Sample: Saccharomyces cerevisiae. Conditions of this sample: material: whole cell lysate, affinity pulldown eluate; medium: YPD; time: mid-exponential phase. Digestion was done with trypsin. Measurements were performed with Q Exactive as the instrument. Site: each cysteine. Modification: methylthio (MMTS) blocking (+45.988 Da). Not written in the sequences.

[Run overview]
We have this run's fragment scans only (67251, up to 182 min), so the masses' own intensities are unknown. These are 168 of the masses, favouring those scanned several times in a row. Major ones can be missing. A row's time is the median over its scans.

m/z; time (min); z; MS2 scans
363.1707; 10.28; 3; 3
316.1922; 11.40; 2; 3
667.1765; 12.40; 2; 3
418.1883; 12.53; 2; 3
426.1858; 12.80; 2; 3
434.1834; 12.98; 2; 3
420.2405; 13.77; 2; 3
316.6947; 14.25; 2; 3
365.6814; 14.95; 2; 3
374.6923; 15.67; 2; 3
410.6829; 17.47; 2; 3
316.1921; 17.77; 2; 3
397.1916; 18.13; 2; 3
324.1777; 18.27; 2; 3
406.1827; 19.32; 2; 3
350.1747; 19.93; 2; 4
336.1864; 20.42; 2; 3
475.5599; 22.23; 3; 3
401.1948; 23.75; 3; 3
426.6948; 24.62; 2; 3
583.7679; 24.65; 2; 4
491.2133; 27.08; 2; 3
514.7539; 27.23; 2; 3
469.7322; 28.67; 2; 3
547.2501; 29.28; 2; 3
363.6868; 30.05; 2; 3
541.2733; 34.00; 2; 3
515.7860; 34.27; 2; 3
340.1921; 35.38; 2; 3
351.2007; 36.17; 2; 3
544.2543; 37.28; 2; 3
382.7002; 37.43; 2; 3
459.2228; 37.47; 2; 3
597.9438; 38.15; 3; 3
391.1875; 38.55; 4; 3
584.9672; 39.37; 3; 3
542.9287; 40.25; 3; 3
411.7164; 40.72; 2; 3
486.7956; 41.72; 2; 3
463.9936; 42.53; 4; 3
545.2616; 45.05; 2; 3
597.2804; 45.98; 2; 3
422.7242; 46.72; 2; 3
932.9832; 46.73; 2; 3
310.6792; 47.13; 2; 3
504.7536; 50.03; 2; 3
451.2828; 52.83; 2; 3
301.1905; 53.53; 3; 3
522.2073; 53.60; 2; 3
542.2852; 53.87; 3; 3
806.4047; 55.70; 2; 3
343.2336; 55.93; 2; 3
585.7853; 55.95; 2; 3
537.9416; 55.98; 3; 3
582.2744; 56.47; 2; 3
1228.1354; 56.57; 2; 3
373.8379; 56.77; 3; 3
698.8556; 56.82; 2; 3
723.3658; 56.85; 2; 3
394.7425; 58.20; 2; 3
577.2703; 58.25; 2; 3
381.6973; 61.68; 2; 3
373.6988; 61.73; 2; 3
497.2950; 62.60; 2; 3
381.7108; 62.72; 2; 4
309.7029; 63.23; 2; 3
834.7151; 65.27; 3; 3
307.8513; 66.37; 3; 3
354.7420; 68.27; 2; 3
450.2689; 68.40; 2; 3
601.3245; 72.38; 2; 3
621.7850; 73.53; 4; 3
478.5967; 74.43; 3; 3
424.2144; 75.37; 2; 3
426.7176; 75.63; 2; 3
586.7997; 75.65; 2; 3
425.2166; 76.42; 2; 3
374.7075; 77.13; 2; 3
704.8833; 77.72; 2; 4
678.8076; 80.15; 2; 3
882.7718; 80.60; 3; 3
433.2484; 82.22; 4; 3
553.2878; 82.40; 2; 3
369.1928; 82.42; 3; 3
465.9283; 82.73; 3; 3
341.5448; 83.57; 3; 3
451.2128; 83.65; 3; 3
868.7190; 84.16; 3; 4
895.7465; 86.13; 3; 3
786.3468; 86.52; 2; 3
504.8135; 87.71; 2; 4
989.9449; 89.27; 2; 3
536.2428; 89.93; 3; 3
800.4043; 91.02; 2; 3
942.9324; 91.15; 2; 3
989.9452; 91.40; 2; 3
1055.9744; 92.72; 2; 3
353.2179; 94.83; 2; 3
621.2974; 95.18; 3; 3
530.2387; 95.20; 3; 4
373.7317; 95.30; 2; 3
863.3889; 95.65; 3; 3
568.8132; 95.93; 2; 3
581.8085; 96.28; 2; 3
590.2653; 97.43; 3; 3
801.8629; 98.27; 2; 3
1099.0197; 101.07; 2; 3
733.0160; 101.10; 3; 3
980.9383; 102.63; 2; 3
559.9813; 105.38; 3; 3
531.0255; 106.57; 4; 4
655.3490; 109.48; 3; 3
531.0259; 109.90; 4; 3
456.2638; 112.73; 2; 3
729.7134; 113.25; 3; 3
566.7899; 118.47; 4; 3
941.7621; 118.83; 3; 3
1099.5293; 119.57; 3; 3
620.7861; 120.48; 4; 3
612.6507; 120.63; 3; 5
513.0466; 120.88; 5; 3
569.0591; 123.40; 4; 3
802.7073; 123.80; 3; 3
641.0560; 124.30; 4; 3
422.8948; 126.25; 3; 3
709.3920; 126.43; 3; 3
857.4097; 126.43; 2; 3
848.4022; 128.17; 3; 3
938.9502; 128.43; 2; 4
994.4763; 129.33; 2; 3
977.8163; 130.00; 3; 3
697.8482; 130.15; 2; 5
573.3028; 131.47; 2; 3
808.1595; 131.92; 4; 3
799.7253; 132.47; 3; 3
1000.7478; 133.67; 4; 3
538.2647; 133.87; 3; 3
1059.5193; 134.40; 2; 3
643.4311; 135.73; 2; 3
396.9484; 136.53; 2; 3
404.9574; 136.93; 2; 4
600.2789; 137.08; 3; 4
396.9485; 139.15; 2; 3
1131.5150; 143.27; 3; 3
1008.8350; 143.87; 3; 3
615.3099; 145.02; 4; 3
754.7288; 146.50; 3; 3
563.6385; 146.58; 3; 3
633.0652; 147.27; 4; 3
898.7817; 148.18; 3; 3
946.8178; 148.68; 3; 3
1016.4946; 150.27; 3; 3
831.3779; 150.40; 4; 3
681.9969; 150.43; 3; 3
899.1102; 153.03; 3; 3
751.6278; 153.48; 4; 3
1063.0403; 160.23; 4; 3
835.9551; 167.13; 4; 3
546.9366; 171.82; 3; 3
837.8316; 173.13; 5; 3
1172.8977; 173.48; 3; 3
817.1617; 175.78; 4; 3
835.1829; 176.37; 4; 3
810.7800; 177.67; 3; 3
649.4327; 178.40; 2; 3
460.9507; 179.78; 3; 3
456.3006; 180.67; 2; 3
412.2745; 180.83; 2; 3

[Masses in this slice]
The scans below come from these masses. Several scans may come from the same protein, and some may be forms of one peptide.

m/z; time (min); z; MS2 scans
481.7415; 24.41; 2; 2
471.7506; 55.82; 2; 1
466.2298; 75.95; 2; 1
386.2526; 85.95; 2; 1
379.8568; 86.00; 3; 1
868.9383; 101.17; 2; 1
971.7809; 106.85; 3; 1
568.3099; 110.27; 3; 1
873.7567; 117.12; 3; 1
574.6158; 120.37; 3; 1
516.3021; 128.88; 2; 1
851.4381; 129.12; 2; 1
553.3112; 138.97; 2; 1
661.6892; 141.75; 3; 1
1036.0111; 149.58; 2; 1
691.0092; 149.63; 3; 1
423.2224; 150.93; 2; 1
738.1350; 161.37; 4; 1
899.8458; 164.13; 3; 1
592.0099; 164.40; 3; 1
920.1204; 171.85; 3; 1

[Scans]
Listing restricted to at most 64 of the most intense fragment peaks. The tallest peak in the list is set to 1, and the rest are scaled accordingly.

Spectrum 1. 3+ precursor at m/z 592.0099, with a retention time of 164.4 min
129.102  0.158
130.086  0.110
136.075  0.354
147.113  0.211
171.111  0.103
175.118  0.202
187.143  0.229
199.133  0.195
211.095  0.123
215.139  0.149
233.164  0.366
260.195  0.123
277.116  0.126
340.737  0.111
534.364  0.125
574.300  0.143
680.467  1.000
Candidates, best first:
1) FETNLQTFLPPLLLK: high
From: Proteasome component ECM29 (ECM29, P38737)
What each peak is:
m/z 129.102: y(1)-H2O
m/z 130.086: y(1)-NH3
m/z 147.113: y(1)
m/z 187.143: y(3)++
m/z 260.195: y(2)
m/z 277.116: b(2)
m/z 340.737: y(6)++
m/z 534.364: int PPLLL
m/z 680.467: y(6)

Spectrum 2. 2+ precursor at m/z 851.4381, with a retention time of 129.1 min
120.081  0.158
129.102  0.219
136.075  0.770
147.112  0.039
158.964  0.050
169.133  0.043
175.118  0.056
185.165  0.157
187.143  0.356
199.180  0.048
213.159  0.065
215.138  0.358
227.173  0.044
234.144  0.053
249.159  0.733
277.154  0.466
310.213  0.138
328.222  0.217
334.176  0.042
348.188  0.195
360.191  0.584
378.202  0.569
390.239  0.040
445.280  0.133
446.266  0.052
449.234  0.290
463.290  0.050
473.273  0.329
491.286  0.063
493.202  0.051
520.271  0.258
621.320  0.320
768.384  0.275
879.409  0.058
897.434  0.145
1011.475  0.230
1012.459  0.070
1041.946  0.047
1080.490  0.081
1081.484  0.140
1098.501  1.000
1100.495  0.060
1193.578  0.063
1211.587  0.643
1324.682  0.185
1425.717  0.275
Candidates, best first:
1) YLTLLSNEFTATNSK: very high
From: Proteasome component ECM29 (ECM29, P38737)
What each peak is:
m/z 120.081: immonium F
m/z 129.102: y(1)-H2O
m/z 136.075: immonium Y
m/z 147.112: y(1)
m/z 187.143: int LT-CO
m/z 199.180: int LL-CO
m/z 215.138: int LT
m/z 227.173: int LL
m/z 234.144: y(2)
m/z 249.159: a(2)
m/z 277.154: b(2)
m/z 310.213: int LTL-H2O
m/z 328.222: int LTL
m/z 348.188: y(3)
m/z 360.191: b(3)-H2O
m/z 378.202: b(3)
m/z 449.234: y(4)
m/z 463.290: a(4)
m/z 473.273: b(4)-H2O
m/z 491.286: b(4)
m/z 520.271: y(5)
m/z 621.320: y(6)
m/z 768.384: y(7)
m/z 879.409: y(8)-H2O
m/z 897.434: y(8)
m/z 1011.475: y(9)
m/z 1080.490: y(10)-H2O
m/z 1081.484: y(10)-NH3
m/z 1098.501: y(10)
m/z 1193.578: y(11)-H2O
m/z 1211.587: y(11)
m/z 1324.682: y(12)
m/z 1425.717: y(13)

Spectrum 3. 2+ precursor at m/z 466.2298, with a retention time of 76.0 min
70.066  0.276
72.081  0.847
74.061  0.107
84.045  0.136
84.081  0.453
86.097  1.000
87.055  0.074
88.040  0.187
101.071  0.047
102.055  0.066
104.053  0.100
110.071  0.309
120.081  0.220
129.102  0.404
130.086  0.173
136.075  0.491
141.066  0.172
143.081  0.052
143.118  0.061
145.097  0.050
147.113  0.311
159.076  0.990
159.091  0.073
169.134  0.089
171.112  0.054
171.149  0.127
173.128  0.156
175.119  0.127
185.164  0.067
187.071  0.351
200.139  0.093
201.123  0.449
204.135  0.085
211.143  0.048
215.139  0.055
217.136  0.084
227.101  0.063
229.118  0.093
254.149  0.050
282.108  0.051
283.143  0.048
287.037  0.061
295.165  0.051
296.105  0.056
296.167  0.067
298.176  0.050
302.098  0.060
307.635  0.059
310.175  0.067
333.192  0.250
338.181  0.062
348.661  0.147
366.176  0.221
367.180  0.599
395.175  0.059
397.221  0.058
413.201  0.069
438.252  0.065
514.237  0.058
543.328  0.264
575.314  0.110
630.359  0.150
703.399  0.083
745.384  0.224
Candidates, best first:
1) DADSPLWK: very high
From: Metal resistance protein YCF1 (YCF1, P39109)
What each peak is:
m/z 70.066: immonium P
m/z 84.081: immonium K-NH3
m/z 86.097: immonium L/I
m/z 88.040: a(1)
m/z 129.102: y(1)-H2O
m/z 130.086: y(1)-NH3
m/z 147.113: y(1)
m/z 159.076: a(2)
m/z 159.091: immonium W
m/z 187.071: b(2)
m/z 298.176: int SPL
m/z 302.098: b(3)
m/z 333.192: y(2)
m/z 397.221: int PLW
m/z 413.201: int DSPL
m/z 543.328: y(4)
m/z 630.359: y(5)
m/z 745.384: y(6)

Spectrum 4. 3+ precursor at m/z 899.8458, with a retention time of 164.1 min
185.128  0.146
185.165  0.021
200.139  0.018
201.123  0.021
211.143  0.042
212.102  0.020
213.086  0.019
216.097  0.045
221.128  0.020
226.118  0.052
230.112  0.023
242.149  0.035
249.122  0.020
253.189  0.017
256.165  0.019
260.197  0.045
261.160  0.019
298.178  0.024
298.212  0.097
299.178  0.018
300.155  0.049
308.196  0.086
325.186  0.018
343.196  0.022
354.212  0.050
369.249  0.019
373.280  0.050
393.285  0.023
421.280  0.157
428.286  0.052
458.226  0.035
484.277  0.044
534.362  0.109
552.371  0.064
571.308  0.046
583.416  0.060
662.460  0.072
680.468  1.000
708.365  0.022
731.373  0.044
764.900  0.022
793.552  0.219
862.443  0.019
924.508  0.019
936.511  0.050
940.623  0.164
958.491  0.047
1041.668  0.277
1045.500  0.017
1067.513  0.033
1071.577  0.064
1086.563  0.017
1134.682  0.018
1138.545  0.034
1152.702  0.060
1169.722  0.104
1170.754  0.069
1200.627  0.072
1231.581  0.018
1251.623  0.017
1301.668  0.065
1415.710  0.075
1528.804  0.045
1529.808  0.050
Compared with scan 1, this peptide measures about 923.51 Da heavier. Recurring here: that scan's y(2) and y(6). Shifted by that mass: scan 1's b(2) to 1200.627 (b(11) here).
Candidates, best first:
1) LAIADSPQKFETNLQTFLPPLLLK: very high
From: Proteasome component ECM29 (ECM29, P38737)
What each peak is:
m/z 185.128: b(2)
m/z 211.143: int LP
m/z 212.102: int QT-H2O
m/z 216.097: int TN
m/z 221.128: int TF-CO
m/z 226.118: int PQ
m/z 230.112: int QT
m/z 242.149: int LQ
m/z 249.122: int TF
m/z 256.165: int AIA
m/z 260.197: y(2)
m/z 261.160: int FL
m/z 298.212: b(3)
m/z 300.155: int IAD
m/z 308.196: int LPP
m/z 325.186: int LQT-H2O
m/z 343.196: int LQT
m/z 354.212: int PQK
m/z 369.249: b(4)
m/z 373.280: y(3)
m/z 421.280: int LPPL
m/z 458.226: int ETNL
m/z 484.277: b(5)
m/z 534.362: int PPLLL
m/z 571.308: b(6)
m/z 583.416: y(5)
m/z 680.468: y(6)
m/z 708.365: b(13)++
m/z 731.373: int PQKFET
m/z 764.900: b(14)++
m/z 793.552: y(7)
m/z 924.508: b(9)
m/z 940.623: y(8)
m/z 1041.668: y(9)
m/z 1071.577: b(10)
m/z 1152.702: y(10)-NH3
m/z 1169.722: y(10)
m/z 1200.627: b(11)
m/z 1301.668: b(12)
m/z 1415.710: b(13)
m/z 1528.804: b(14)
m/z 1529.808: b(14) M+1

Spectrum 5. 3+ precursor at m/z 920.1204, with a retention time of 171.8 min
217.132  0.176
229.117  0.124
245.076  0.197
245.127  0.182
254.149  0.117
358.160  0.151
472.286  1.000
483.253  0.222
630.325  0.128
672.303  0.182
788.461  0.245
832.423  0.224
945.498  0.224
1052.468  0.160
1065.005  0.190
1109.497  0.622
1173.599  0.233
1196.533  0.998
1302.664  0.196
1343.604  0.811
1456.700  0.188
Candidates, best first:
1) FPATNVTTILDEIFSGCDSTKPSLR: very high
From: Proteasome component ECM29 (ECM29, P38737)
What each peak is:
m/z 217.132: a(2)
m/z 229.117: int LD
m/z 245.076: int DE
m/z 245.127: b(2)
m/z 358.160: int LDE
m/z 472.286: y(4)
m/z 483.253: int PATNV
m/z 630.325: b(6)
m/z 672.303: y(12)++
m/z 788.461: y(7)
m/z 832.423: b(8)
m/z 945.498: b(9)
m/z 1052.468: y(9)
m/z 1065.005: y(19)++
m/z 1109.497: y(10)
m/z 1173.599: b(11)
m/z 1196.533: y(11)
m/z 1302.664: b(12)
m/z 1343.604: y(12)
m/z 1456.700: y(13)

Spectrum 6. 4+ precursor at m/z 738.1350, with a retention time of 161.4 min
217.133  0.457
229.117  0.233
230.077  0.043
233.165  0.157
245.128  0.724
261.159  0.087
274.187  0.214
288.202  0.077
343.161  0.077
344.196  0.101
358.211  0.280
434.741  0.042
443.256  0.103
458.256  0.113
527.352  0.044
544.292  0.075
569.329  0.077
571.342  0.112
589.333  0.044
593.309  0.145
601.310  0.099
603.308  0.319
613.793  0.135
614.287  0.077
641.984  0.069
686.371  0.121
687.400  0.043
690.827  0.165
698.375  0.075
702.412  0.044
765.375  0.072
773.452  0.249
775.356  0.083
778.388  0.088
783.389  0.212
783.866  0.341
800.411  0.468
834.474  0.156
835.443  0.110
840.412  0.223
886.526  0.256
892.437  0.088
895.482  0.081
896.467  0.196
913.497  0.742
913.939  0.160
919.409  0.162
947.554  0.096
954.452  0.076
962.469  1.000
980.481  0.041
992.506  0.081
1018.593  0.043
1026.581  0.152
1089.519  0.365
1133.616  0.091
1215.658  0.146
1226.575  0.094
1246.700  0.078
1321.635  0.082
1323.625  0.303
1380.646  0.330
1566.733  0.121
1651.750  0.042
Candidates, best first:
1) SKEILDNILPFLWGPHGLNSDAEEVR: very high
From: Proteasome component ECM29 (ECM29, P38737)
What each peak is:
m/z 217.133: int PF-CO
m/z 229.117: int LD
m/z 230.077: int DN
m/z 233.165: int FL-CO
m/z 245.128: int PF
m/z 261.159: int FL
m/z 274.187: y(2)
m/z 343.161: int LDN
m/z 358.211: int LPF
m/z 458.256: b(4)
m/z 544.292: int PFLW
m/z 571.342: b(5)
m/z 601.310: int PFLWG
m/z 603.308: y(5)
m/z 613.793: y(11)++
m/z 641.984: y(17)+++
m/z 686.371: b(6)
m/z 690.827: y(13)++
m/z 775.356: y(14)-NH3++
m/z 783.389: b(7)-NH3
m/z 783.866: y(14)++
m/z 800.411: b(7)
m/z 840.412: y(15)++
m/z 895.482: b(8)-H2O
m/z 896.467: b(8)-NH3
m/z 913.497: b(8)
m/z 913.939: y(16)++
m/z 919.409: y(8)
m/z 962.469: y(17)++
m/z 1026.581: b(9)
m/z 1089.519: y(10)
m/z 1226.575: y(11)
m/z 1323.625: y(12)
m/z 1380.646: y(13)
m/z 1566.733: y(14)

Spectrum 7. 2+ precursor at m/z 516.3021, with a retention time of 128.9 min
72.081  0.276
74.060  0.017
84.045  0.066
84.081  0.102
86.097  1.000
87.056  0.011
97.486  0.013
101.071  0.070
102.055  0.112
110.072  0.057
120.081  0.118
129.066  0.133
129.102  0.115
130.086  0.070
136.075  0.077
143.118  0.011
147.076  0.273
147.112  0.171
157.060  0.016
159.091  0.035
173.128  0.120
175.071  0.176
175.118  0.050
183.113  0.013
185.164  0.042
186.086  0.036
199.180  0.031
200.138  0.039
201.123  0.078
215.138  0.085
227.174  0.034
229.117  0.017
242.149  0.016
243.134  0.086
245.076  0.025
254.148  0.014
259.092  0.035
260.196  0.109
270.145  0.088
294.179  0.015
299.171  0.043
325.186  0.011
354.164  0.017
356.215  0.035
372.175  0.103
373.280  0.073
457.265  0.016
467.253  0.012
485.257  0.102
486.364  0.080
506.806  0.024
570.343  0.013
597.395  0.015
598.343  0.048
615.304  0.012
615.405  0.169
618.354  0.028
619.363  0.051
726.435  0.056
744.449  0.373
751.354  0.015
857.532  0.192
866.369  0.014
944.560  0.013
Candidates, best first:
1) SSLEELLLK: very high
From: Proteasome component ECM29 (ECM29, P38737)
What each peak is:
m/z 84.045: immonium E-H2O
m/z 84.081: immonium K-NH3
m/z 86.097: immonium L/I
m/z 102.055: immonium E
m/z 129.102: y(1)-H2O
m/z 130.086: y(1)-NH3
m/z 147.076: a(2)
m/z 147.112: y(1)
m/z 157.060: b(2)-H2O
m/z 173.128: int SL-CO
m/z 175.071: b(2)
m/z 183.113: int SL-H2O
m/z 199.180: int LL-CO
m/z 201.123: int SL
m/z 215.138: int LE-CO
m/z 227.174: int LL
m/z 243.134: int LE
m/z 259.092: int EE
m/z 260.196: y(2)
m/z 270.145: b(3)-H2O
m/z 354.164: int LEE-H2O
m/z 356.215: int ELL
m/z 372.175: int LEE
m/z 373.280: y(3)
m/z 485.257: int LEEL
m/z 486.364: y(4)
m/z 597.395: y(5)-H2O
m/z 615.405: y(5)
m/z 726.435: y(6)-H2O
m/z 744.449: y(6)
m/z 857.532: y(7)
m/z 944.560: y(8)

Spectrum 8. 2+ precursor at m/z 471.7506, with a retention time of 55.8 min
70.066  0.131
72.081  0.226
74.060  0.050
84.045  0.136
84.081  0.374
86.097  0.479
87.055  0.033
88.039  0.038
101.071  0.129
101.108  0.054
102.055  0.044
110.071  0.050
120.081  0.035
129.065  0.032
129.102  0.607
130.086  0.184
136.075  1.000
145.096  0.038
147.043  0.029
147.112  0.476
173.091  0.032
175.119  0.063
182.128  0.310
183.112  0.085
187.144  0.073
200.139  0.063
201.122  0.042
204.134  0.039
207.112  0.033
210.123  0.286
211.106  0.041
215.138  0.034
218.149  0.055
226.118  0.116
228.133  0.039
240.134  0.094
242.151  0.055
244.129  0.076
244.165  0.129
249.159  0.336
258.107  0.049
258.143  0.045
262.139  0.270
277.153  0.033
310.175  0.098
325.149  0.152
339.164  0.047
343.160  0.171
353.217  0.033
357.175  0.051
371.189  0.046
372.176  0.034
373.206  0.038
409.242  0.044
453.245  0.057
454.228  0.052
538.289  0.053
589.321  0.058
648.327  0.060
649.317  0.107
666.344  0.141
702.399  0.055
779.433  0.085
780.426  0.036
Candidates, best first:
1) YLQEVYK: very high
From: Uncharacterized isomerase YHI9 (YHI9, P38765)
What each peak is:
m/z 72.081: immonium V
m/z 84.045: immonium E-H2O
m/z 84.081: immonium K-NH3
m/z 86.097: immonium L/I
m/z 101.071: immonium Q
m/z 101.108: immonium K
m/z 102.055: immonium E
m/z 129.102: y(1)-H2O
m/z 130.086: y(1)-NH3
m/z 136.075: immonium Y
m/z 147.112: y(1)
m/z 242.151: int LQ
m/z 249.159: a(2)
m/z 258.107: int QE
m/z 277.153: b(2)
m/z 310.175: y(2)
m/z 339.164: int QEV-H2O
m/z 357.175: int QEV
m/z 371.189: int LQE
m/z 409.242: y(3)
m/z 538.289: y(4)
m/z 648.327: y(5)-H2O
m/z 649.317: y(5)-NH3
m/z 666.344: y(5)
m/z 779.433: y(6)

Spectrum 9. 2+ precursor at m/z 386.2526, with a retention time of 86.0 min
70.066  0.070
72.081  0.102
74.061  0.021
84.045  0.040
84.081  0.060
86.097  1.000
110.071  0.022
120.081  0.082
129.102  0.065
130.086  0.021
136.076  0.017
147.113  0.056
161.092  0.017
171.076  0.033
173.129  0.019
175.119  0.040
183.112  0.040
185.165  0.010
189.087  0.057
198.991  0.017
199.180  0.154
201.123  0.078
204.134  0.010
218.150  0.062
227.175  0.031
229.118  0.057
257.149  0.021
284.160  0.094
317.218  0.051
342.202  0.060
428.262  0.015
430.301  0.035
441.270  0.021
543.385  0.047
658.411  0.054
Candidates, best first:
1) LDILVAK: very high
From: Structural maintenance of chromosomes protein 4 (SMC4, Q12267)
What each peak is:
m/z 72.081: immonium V
m/z 84.081: immonium K-NH3
m/z 86.097: immonium L/I
m/z 129.102: y(1)-H2O
m/z 130.086: y(1)-NH3
m/z 147.113: y(1)
m/z 199.180: int IL-CO
m/z 201.123: a(2)
m/z 218.150: y(2)
m/z 227.175: int IL
m/z 229.118: b(2)
m/z 317.218: y(3)
m/z 342.202: b(3)
m/z 430.301: y(4)
m/z 441.270: int DILV
m/z 543.385: y(5)
m/z 658.411: y(6)

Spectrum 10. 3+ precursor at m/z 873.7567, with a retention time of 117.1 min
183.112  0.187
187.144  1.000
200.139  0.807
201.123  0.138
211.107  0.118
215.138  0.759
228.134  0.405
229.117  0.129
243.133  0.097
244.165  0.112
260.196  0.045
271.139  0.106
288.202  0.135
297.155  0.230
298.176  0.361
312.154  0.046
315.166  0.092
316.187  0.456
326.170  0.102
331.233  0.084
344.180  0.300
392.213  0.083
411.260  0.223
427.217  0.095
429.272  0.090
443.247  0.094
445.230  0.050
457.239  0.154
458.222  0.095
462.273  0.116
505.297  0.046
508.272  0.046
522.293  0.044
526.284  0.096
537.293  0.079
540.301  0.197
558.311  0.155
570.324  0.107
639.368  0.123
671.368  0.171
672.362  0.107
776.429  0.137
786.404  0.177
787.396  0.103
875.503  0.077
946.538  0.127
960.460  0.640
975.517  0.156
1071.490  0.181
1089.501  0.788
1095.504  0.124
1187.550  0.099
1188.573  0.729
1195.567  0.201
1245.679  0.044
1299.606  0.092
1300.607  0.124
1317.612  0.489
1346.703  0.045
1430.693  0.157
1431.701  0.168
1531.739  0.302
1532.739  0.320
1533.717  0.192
Candidates, best first:
1) NLSIDEQQREDNNDAVNSIMALK picked at isotope +2: high
From: Proteasome component ECM29 (ECM29, P38737)
What each peak is:
m/z 200.139: a(2)
m/z 211.107: b(2)-NH3
m/z 228.134: b(2)
m/z 260.196: y(2)
m/z 297.155: b(3)-H2O
m/z 315.166: b(3)
m/z 331.233: y(3)
m/z 462.273: y(4)
m/z 776.429: y(7)
m/z 875.503: y(8)
m/z 946.538: y(9)
m/z 1095.504: y(19)++
m/z 1195.567: y(21)++
m/z 1533.717: y(14)

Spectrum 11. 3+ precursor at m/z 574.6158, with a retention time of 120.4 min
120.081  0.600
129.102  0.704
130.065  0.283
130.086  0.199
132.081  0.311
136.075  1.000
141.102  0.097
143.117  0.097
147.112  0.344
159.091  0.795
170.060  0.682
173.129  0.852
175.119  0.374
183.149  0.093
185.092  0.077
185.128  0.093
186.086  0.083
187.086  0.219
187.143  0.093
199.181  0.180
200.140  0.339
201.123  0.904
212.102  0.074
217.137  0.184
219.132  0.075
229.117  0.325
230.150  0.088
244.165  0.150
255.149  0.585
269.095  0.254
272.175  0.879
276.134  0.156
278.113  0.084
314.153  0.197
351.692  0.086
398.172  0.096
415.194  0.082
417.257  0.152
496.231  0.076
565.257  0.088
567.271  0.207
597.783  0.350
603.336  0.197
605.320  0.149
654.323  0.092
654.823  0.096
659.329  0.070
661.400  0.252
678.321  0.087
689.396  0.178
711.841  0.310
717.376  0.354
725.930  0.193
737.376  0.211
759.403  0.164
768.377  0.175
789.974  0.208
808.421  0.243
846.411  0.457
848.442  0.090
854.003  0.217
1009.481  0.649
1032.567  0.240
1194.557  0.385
Candidates, best first:
1) WIDIGQYENWNKR: very high
From: Probable phospholipid-transporting ATPase DNF3 (DNF3, Q12674)
What each peak is:
m/z 136.075: immonium Y
m/z 159.091: immonium W
m/z 175.119: y(1)
m/z 272.175: a(2)
m/z 415.194: b(3)
m/z 417.257: y(3)
m/z 496.231: y(7)-H2O++
m/z 597.783: y(9)++
m/z 603.336: y(4)
m/z 654.323: y(10)++
m/z 654.823: y(10)++ M+1
m/z 711.841: y(11)++
m/z 717.376: y(5)
m/z 768.377: y(12)++
m/z 846.411: y(6)
m/z 1009.481: y(7)
m/z 1194.557: y(9)

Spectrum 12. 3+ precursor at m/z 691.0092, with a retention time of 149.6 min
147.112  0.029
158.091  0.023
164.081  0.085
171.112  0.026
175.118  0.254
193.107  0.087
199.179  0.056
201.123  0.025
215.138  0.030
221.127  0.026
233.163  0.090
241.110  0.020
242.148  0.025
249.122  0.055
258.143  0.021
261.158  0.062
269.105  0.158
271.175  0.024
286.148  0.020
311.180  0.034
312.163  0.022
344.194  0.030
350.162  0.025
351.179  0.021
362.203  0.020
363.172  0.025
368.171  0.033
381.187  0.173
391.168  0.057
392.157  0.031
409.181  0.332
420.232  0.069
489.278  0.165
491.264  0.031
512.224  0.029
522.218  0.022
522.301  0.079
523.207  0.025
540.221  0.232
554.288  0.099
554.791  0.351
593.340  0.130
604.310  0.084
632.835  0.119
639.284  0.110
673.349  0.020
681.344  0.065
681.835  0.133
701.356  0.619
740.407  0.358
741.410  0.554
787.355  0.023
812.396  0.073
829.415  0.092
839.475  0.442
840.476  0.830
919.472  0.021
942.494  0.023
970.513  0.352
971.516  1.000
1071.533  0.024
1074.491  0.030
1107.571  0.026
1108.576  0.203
Candidates, best first:
1) LFTFFTNEELQPDSVQR: very high
From: Metal resistance protein YCF1 (YCF1, P39109)
What each peak is:
m/z 158.091: y(1)-NH3
m/z 175.118: y(1)
m/z 233.163: a(2)
m/z 261.158: b(2)
m/z 286.148: y(2)-NH3
m/z 344.194: b(3)-H2O
m/z 351.179: y(6)++
m/z 362.203: b(3)
m/z 489.278: y(4)
m/z 491.264: b(4)-H2O
m/z 604.310: y(5)
m/z 701.356: y(6)
m/z 812.396: y(7)-NH3
m/z 829.415: y(7)
m/z 942.494: y(8)
m/z 1071.533: y(9)

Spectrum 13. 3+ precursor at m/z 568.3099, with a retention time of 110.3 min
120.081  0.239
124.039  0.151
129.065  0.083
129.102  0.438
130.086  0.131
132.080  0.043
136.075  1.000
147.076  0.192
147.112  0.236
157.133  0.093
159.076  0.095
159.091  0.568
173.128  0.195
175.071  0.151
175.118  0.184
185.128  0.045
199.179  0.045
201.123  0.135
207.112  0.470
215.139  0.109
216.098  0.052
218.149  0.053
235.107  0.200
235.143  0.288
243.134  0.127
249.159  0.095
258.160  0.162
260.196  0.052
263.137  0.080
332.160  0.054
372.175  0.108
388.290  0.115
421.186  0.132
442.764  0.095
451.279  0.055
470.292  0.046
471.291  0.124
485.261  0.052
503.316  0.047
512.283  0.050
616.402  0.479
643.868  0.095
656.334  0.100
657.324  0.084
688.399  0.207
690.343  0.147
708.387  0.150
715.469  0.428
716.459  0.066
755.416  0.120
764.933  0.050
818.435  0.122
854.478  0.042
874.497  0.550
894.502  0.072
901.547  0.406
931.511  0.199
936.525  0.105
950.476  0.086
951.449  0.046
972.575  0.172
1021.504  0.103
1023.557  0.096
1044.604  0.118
Relative to scan 7, the neutral mass is about 671.32 Da heavier. Recurring here: scan 7's b(2) and y(1). Shifted by that mass: that scan's y(2) to 931.511 (y(8) here), y(3) to 1044.604 (y(9) here).
Candidates, best first:
1) SSLEELLLKDQQTAK: very high
From: Proteasome component ECM29 (ECM29, P38737)
What each peak is:
m/z 129.102: y(1)-H2O
m/z 130.086: y(1)-NH3
m/z 147.076: a(2)
m/z 147.112: y(1)
m/z 175.071: b(2)
m/z 201.123: y(2)-NH3
m/z 218.149: y(2)
m/z 643.868: y(11)++
m/z 690.343: y(6)
m/z 708.387: y(12)++
m/z 764.933: y(13)++
m/z 818.435: y(7)
m/z 931.511: y(8)
m/z 1044.604: y(9)

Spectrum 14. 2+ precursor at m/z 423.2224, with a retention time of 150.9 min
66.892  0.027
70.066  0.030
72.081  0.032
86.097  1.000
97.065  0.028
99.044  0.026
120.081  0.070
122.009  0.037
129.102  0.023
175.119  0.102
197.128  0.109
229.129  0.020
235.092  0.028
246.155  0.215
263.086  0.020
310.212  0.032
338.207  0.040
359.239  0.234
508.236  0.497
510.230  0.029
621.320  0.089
Candidates, best first:
1) (pyro)-QLLCLAR: very high
From: Metal resistance protein YCF1 (YCF1, P39109) (or a close relative)
What each peak is:
m/z 86.097: immonium L/I
m/z 175.119: y(1)
m/z 197.128: a(2)
m/z 229.129: y(2)-NH3
m/z 235.092: int LC-CO
m/z 246.155: y(2)
m/z 263.086: int LC
m/z 310.212: a(3)
m/z 338.207: b(3)
m/z 359.239: y(3)
m/z 508.236: y(4)
m/z 621.320: y(5)

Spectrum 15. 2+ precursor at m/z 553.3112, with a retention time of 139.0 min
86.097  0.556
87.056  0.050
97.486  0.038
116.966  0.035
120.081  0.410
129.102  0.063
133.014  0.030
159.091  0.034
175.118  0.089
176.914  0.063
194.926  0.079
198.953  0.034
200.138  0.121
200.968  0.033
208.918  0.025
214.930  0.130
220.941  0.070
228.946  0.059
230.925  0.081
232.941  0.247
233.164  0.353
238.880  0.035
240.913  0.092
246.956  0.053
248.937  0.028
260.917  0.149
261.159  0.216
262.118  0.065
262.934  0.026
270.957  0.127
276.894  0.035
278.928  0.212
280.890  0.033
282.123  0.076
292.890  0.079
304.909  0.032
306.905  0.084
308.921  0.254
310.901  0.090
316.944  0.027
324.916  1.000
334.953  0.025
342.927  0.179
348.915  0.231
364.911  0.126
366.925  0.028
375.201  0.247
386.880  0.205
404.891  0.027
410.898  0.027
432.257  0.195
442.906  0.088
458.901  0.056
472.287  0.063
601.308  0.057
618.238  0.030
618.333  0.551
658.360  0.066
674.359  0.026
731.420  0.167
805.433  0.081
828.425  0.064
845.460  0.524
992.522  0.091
Candidates, best first:
1) LFNIWGTVR: very high
From: Proteasome component ECM29 (ECM29, P38737)
What each peak is:
m/z 86.097: immonium L/I
m/z 87.056: immonium N
m/z 120.081: immonium F
m/z 159.091: immonium W
m/z 175.118: y(1)
m/z 233.164: a(2)
m/z 261.159: b(2)
m/z 262.118: int FN
m/z 375.201: b(3)
m/z 432.257: y(4)
m/z 601.308: y(5)-NH3
m/z 618.333: y(5)
m/z 674.359: b(5)
m/z 731.420: y(6)
m/z 828.425: y(7)-NH3
m/z 845.460: y(7)
m/z 992.522: y(8)

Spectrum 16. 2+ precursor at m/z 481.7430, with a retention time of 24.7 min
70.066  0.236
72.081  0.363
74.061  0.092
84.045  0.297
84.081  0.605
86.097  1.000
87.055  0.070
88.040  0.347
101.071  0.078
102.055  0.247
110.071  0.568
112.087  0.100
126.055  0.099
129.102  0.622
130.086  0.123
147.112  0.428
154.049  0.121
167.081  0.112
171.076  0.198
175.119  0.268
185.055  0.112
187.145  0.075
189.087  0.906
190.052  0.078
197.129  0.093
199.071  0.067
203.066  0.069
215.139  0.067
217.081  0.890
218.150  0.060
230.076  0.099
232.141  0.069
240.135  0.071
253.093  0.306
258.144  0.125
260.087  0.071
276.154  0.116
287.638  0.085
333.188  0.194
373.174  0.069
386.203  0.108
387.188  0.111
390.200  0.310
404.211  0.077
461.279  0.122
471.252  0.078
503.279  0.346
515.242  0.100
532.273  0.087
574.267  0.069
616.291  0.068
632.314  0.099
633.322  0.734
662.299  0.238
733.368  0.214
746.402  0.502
Candidates, best first:
1) SEITQQEK: very high
From: Structural maintenance of chromosomes protein 4 (SMC4, Q12267)
What each peak is:
m/z 74.061: immonium T
m/z 84.045: immonium E-H2O
m/z 84.081: immonium K-NH3
m/z 86.097: immonium L/I
m/z 101.071: immonium Q
m/z 102.055: immonium E
m/z 129.102: y(1)-H2O
m/z 130.086: y(1)-NH3
m/z 147.112: y(1)
m/z 187.145: int IT-CO
m/z 189.087: a(2)
m/z 197.129: int IT-H2O
m/z 199.071: b(2)-H2O
m/z 215.139: int IT
m/z 217.081: b(2)
m/z 258.144: y(2)-H2O
m/z 276.154: y(2)
m/z 386.203: y(3)-H2O
m/z 387.188: y(3)-NH3
m/z 404.211: y(3)
m/z 471.252: int ITQQ
m/z 515.242: y(4)-NH3
m/z 532.273: y(4)
m/z 616.291: y(5)-NH3
m/z 633.322: y(5)
m/z 746.402: y(6)

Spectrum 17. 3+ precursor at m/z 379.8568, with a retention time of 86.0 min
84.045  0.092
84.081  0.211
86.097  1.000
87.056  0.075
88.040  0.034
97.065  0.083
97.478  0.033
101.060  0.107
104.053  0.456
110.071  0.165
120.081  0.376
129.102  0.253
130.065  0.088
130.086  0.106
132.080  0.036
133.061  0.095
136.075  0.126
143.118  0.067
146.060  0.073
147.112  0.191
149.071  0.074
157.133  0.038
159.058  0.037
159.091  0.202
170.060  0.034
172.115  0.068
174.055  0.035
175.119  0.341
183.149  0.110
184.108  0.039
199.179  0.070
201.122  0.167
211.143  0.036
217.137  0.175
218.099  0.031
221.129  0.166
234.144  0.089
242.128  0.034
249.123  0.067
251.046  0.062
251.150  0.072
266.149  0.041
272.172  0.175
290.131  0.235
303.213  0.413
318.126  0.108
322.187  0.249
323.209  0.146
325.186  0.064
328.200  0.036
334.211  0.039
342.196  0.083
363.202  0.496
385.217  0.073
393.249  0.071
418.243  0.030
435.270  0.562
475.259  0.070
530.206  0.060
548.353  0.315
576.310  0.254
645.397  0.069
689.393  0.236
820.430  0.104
Candidates, best first:
1) MWMLTGDKR: very high
From: Probable phospholipid-transporting ATPase DNF3 (DNF3, Q12674)
What each peak is:
m/z 84.081: immonium K-NH3
m/z 86.097: immonium L/I
m/z 88.040: immonium D
m/z 104.053: immonium M
m/z 159.091: immonium W
m/z 175.119: y(1)
m/z 290.131: a(2)
m/z 303.213: y(2)
m/z 318.126: b(2)
m/z 418.243: y(3)
m/z 475.259: y(4)
m/z 576.310: y(5)
m/z 689.393: y(6)
m/z 820.430: y(7)

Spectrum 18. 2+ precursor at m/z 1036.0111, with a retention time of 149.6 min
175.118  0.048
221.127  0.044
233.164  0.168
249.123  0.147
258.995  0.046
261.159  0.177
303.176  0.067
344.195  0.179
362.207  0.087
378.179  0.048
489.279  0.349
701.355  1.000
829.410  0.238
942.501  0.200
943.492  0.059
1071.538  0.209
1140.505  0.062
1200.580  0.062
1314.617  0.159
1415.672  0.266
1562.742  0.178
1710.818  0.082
The same neutral mass as scan 12, at another charge and at about the same time. Recurring here: scan 12's b(2), b(3), y(1), y(4), y(6), y(7), y(8) and y(9).
Candidates, best first:
1) LFTFFTNEELQPDSVQR: very high
From: Metal resistance protein YCF1 (YCF1, P39109)
What each peak is:
m/z 175.118: y(1)
m/z 221.127: int FT-CO
m/z 233.164: a(2)
m/z 249.123: int FT
m/z 261.159: b(2)
m/z 303.176: y(2)
m/z 344.195: b(3)-H2O
m/z 362.207: b(3)
m/z 489.279: y(4)
m/z 701.355: y(6)
m/z 829.410: y(7)
m/z 942.501: y(8)
m/z 1071.538: y(9)
m/z 1200.580: y(10)
m/z 1314.617: y(11)
m/z 1415.672: y(12)
m/z 1562.742: y(13)

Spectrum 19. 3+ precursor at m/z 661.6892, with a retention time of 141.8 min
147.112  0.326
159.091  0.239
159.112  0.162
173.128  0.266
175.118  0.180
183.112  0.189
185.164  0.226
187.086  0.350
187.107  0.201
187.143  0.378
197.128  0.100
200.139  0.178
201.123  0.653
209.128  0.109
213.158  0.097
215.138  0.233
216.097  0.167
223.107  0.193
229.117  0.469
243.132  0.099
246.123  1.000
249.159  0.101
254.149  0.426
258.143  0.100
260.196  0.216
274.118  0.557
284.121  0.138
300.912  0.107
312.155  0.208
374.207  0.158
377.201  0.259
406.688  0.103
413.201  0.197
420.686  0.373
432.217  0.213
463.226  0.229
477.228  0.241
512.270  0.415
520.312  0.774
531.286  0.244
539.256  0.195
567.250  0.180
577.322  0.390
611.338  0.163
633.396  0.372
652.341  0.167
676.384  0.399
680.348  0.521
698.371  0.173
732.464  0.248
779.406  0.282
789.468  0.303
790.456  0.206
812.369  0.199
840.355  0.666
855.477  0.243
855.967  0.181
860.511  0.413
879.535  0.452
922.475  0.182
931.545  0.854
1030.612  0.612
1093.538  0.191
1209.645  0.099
Candidates, best first:
1) SWDGKEHIVAALVSLTEK: very high
From: Proteasome component ECM29 (ECM29, P38737)
What each peak is:
m/z 147.112: y(1)
m/z 159.091: immonium W
m/z 246.123: a(2)
m/z 258.143: y(2)-H2O
m/z 274.118: b(2)
m/z 377.201: y(3)
m/z 420.686: b(7)++
m/z 477.228: b(8)++
m/z 577.322: y(5)
m/z 676.384: y(6)
m/z 789.468: y(7)
m/z 812.369: a(7)
m/z 840.355: b(7)
m/z 855.477: y(16)++
m/z 860.511: y(8)
m/z 931.545: y(9)
m/z 1030.612: y(10)
Probably mixed in: LDSQFVLPYLK/2 at m/z 661.87, with b(2) 229.117, y(2) 260.196, y(4) 520.312, y(5) 633.396, y(6) 732.464, y(7) 879.535, y(10) 1209.645

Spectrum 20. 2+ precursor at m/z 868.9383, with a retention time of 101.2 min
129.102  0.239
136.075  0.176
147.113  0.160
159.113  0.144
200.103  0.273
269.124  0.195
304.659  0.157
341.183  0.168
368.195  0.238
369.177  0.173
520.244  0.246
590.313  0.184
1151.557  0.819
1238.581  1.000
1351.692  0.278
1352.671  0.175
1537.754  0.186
Candidates, best first:
1) QASVISPSETFSENIK: high
From: Probable phospholipid-transporting ATPase DNF3 (DNF3, Q12674)
What each peak is:
m/z 129.102: y(1)-H2O
m/z 147.113: y(1)
m/z 200.103: b(2)
m/z 269.124: b(3)-H2O
m/z 368.195: b(4)-H2O
m/z 369.177: b(4)-NH3
m/z 590.313: y(5)
m/z 1151.557: y(10)
m/z 1238.581: y(11)
m/z 1351.692: y(12)
m/z 1537.754: y(14)

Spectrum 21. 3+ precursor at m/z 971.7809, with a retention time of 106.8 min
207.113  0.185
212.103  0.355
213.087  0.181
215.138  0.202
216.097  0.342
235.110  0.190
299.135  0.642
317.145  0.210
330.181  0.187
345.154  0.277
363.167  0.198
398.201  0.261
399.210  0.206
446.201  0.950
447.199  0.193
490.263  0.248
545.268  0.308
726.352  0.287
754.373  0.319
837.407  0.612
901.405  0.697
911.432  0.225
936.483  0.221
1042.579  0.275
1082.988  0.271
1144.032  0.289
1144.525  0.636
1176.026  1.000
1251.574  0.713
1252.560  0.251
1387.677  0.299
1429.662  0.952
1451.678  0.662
Candidates, best first:
1) FSQTVADNNDLQESINHVM(ox)YTEVSR: high
From: Proteasome component ECM29 (ECM29, P38737)
What each peak is:
m/z 207.113: a(2)
m/z 216.097: int SQ
m/z 235.110: b(2)
m/z 299.135: int SQT-H2O
m/z 317.145: int SQT
m/z 345.154: b(3)-H2O
m/z 363.167: b(3)
m/z 446.201: b(4)-H2O
m/z 490.263: y(4)
m/z 545.268: b(5)-H2O
m/z 726.352: y(12)++
m/z 754.373: y(6)
m/z 837.407: y(7)-CH4SO
m/z 901.405: y(7)
m/z 911.432: y(15)++
m/z 1082.988: y(18)++
m/z 1144.032: y(20)-CH4SO++
m/z 1144.525: y(20)-CH4SO++ M+1
m/z 1176.026: y(20)++
m/z 1251.574: y(10)
m/z 1451.678: y(12)

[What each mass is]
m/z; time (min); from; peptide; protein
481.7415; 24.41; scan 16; SEITQQEK; SMC4
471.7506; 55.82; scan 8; YLQEVYK; YHI9
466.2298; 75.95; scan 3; DADSPLWK; YCF1
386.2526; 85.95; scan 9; LDILVAK; SMC4
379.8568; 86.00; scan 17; MWMLTGDKR; DNF3
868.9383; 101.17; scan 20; QASVISPSETFSENIK; DNF3
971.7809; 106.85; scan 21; FSQTVADNNDLQESINHVM(ox)YTEVSR; ECM29
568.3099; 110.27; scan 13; SSLEELLLKDQQTAK; ECM29
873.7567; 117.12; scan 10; NLSIDEQQREDNNDAVNSIMALK picked at isotope +2; ECM29
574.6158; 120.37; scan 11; WIDIGQYENWNKR; DNF3
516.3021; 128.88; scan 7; SSLEELLLK; ECM29
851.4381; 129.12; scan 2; YLTLLSNEFTATNSK; ECM29
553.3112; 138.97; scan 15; LFNIWGTVR; ECM29
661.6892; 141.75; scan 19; SWDGKEHIVAALVSLTEK; ECM29
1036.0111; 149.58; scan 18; LFTFFTNEELQPDSVQR; YCF1
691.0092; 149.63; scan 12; LFTFFTNEELQPDSVQR; YCF1
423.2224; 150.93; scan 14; (pyro)-QLLCLAR; YCF1 (or a close relative)
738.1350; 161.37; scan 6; SKEILDNILPFLWGPHGLNSDAEEVR; ECM29
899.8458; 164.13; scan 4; LAIADSPQKFETNLQTFLPPLLLK; ECM29
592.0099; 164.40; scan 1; FETNLQTFLPPLLLK; ECM29
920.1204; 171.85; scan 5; FPATNVTTILDEIFSGCDSTKPSLR; ECM29

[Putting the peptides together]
- Scans 1, 2, 4, 5, 6, 7, 10, 13, 15, 19 and 21: 11 peptides of Proteasome component ECM29 (ECM29, P38737). These scans cover residues 21-44, 492-514, 534-542, 677-691, 942-966, 1126-1140, 1270-1295 and 1603-1645 of its 1868 residues.
- Scans 3, 12, 14 and 18: 3 peptides of Metal resistance protein YCF1 (YCF1, P39109). These scans cover residues 598-614, 843-850 and 1416-1422 of its 1515 residues. 1 of the peptides could also come from a close relative.
- Scans 9 and 16: 2 peptides of Structural maintenance of chromosomes protein 4 (SMC4, Q12267). These scans cover residues 988-994 and 1105-1112 of its 1418 residues.
- Scans 11, 17 and 20: 3 peptides of Probable phospholipid-transporting ATPase DNF3 (DNF3, Q12674). These scans cover residues 692-707, 1042-1054 and 1110-1118 of its 1656 residues.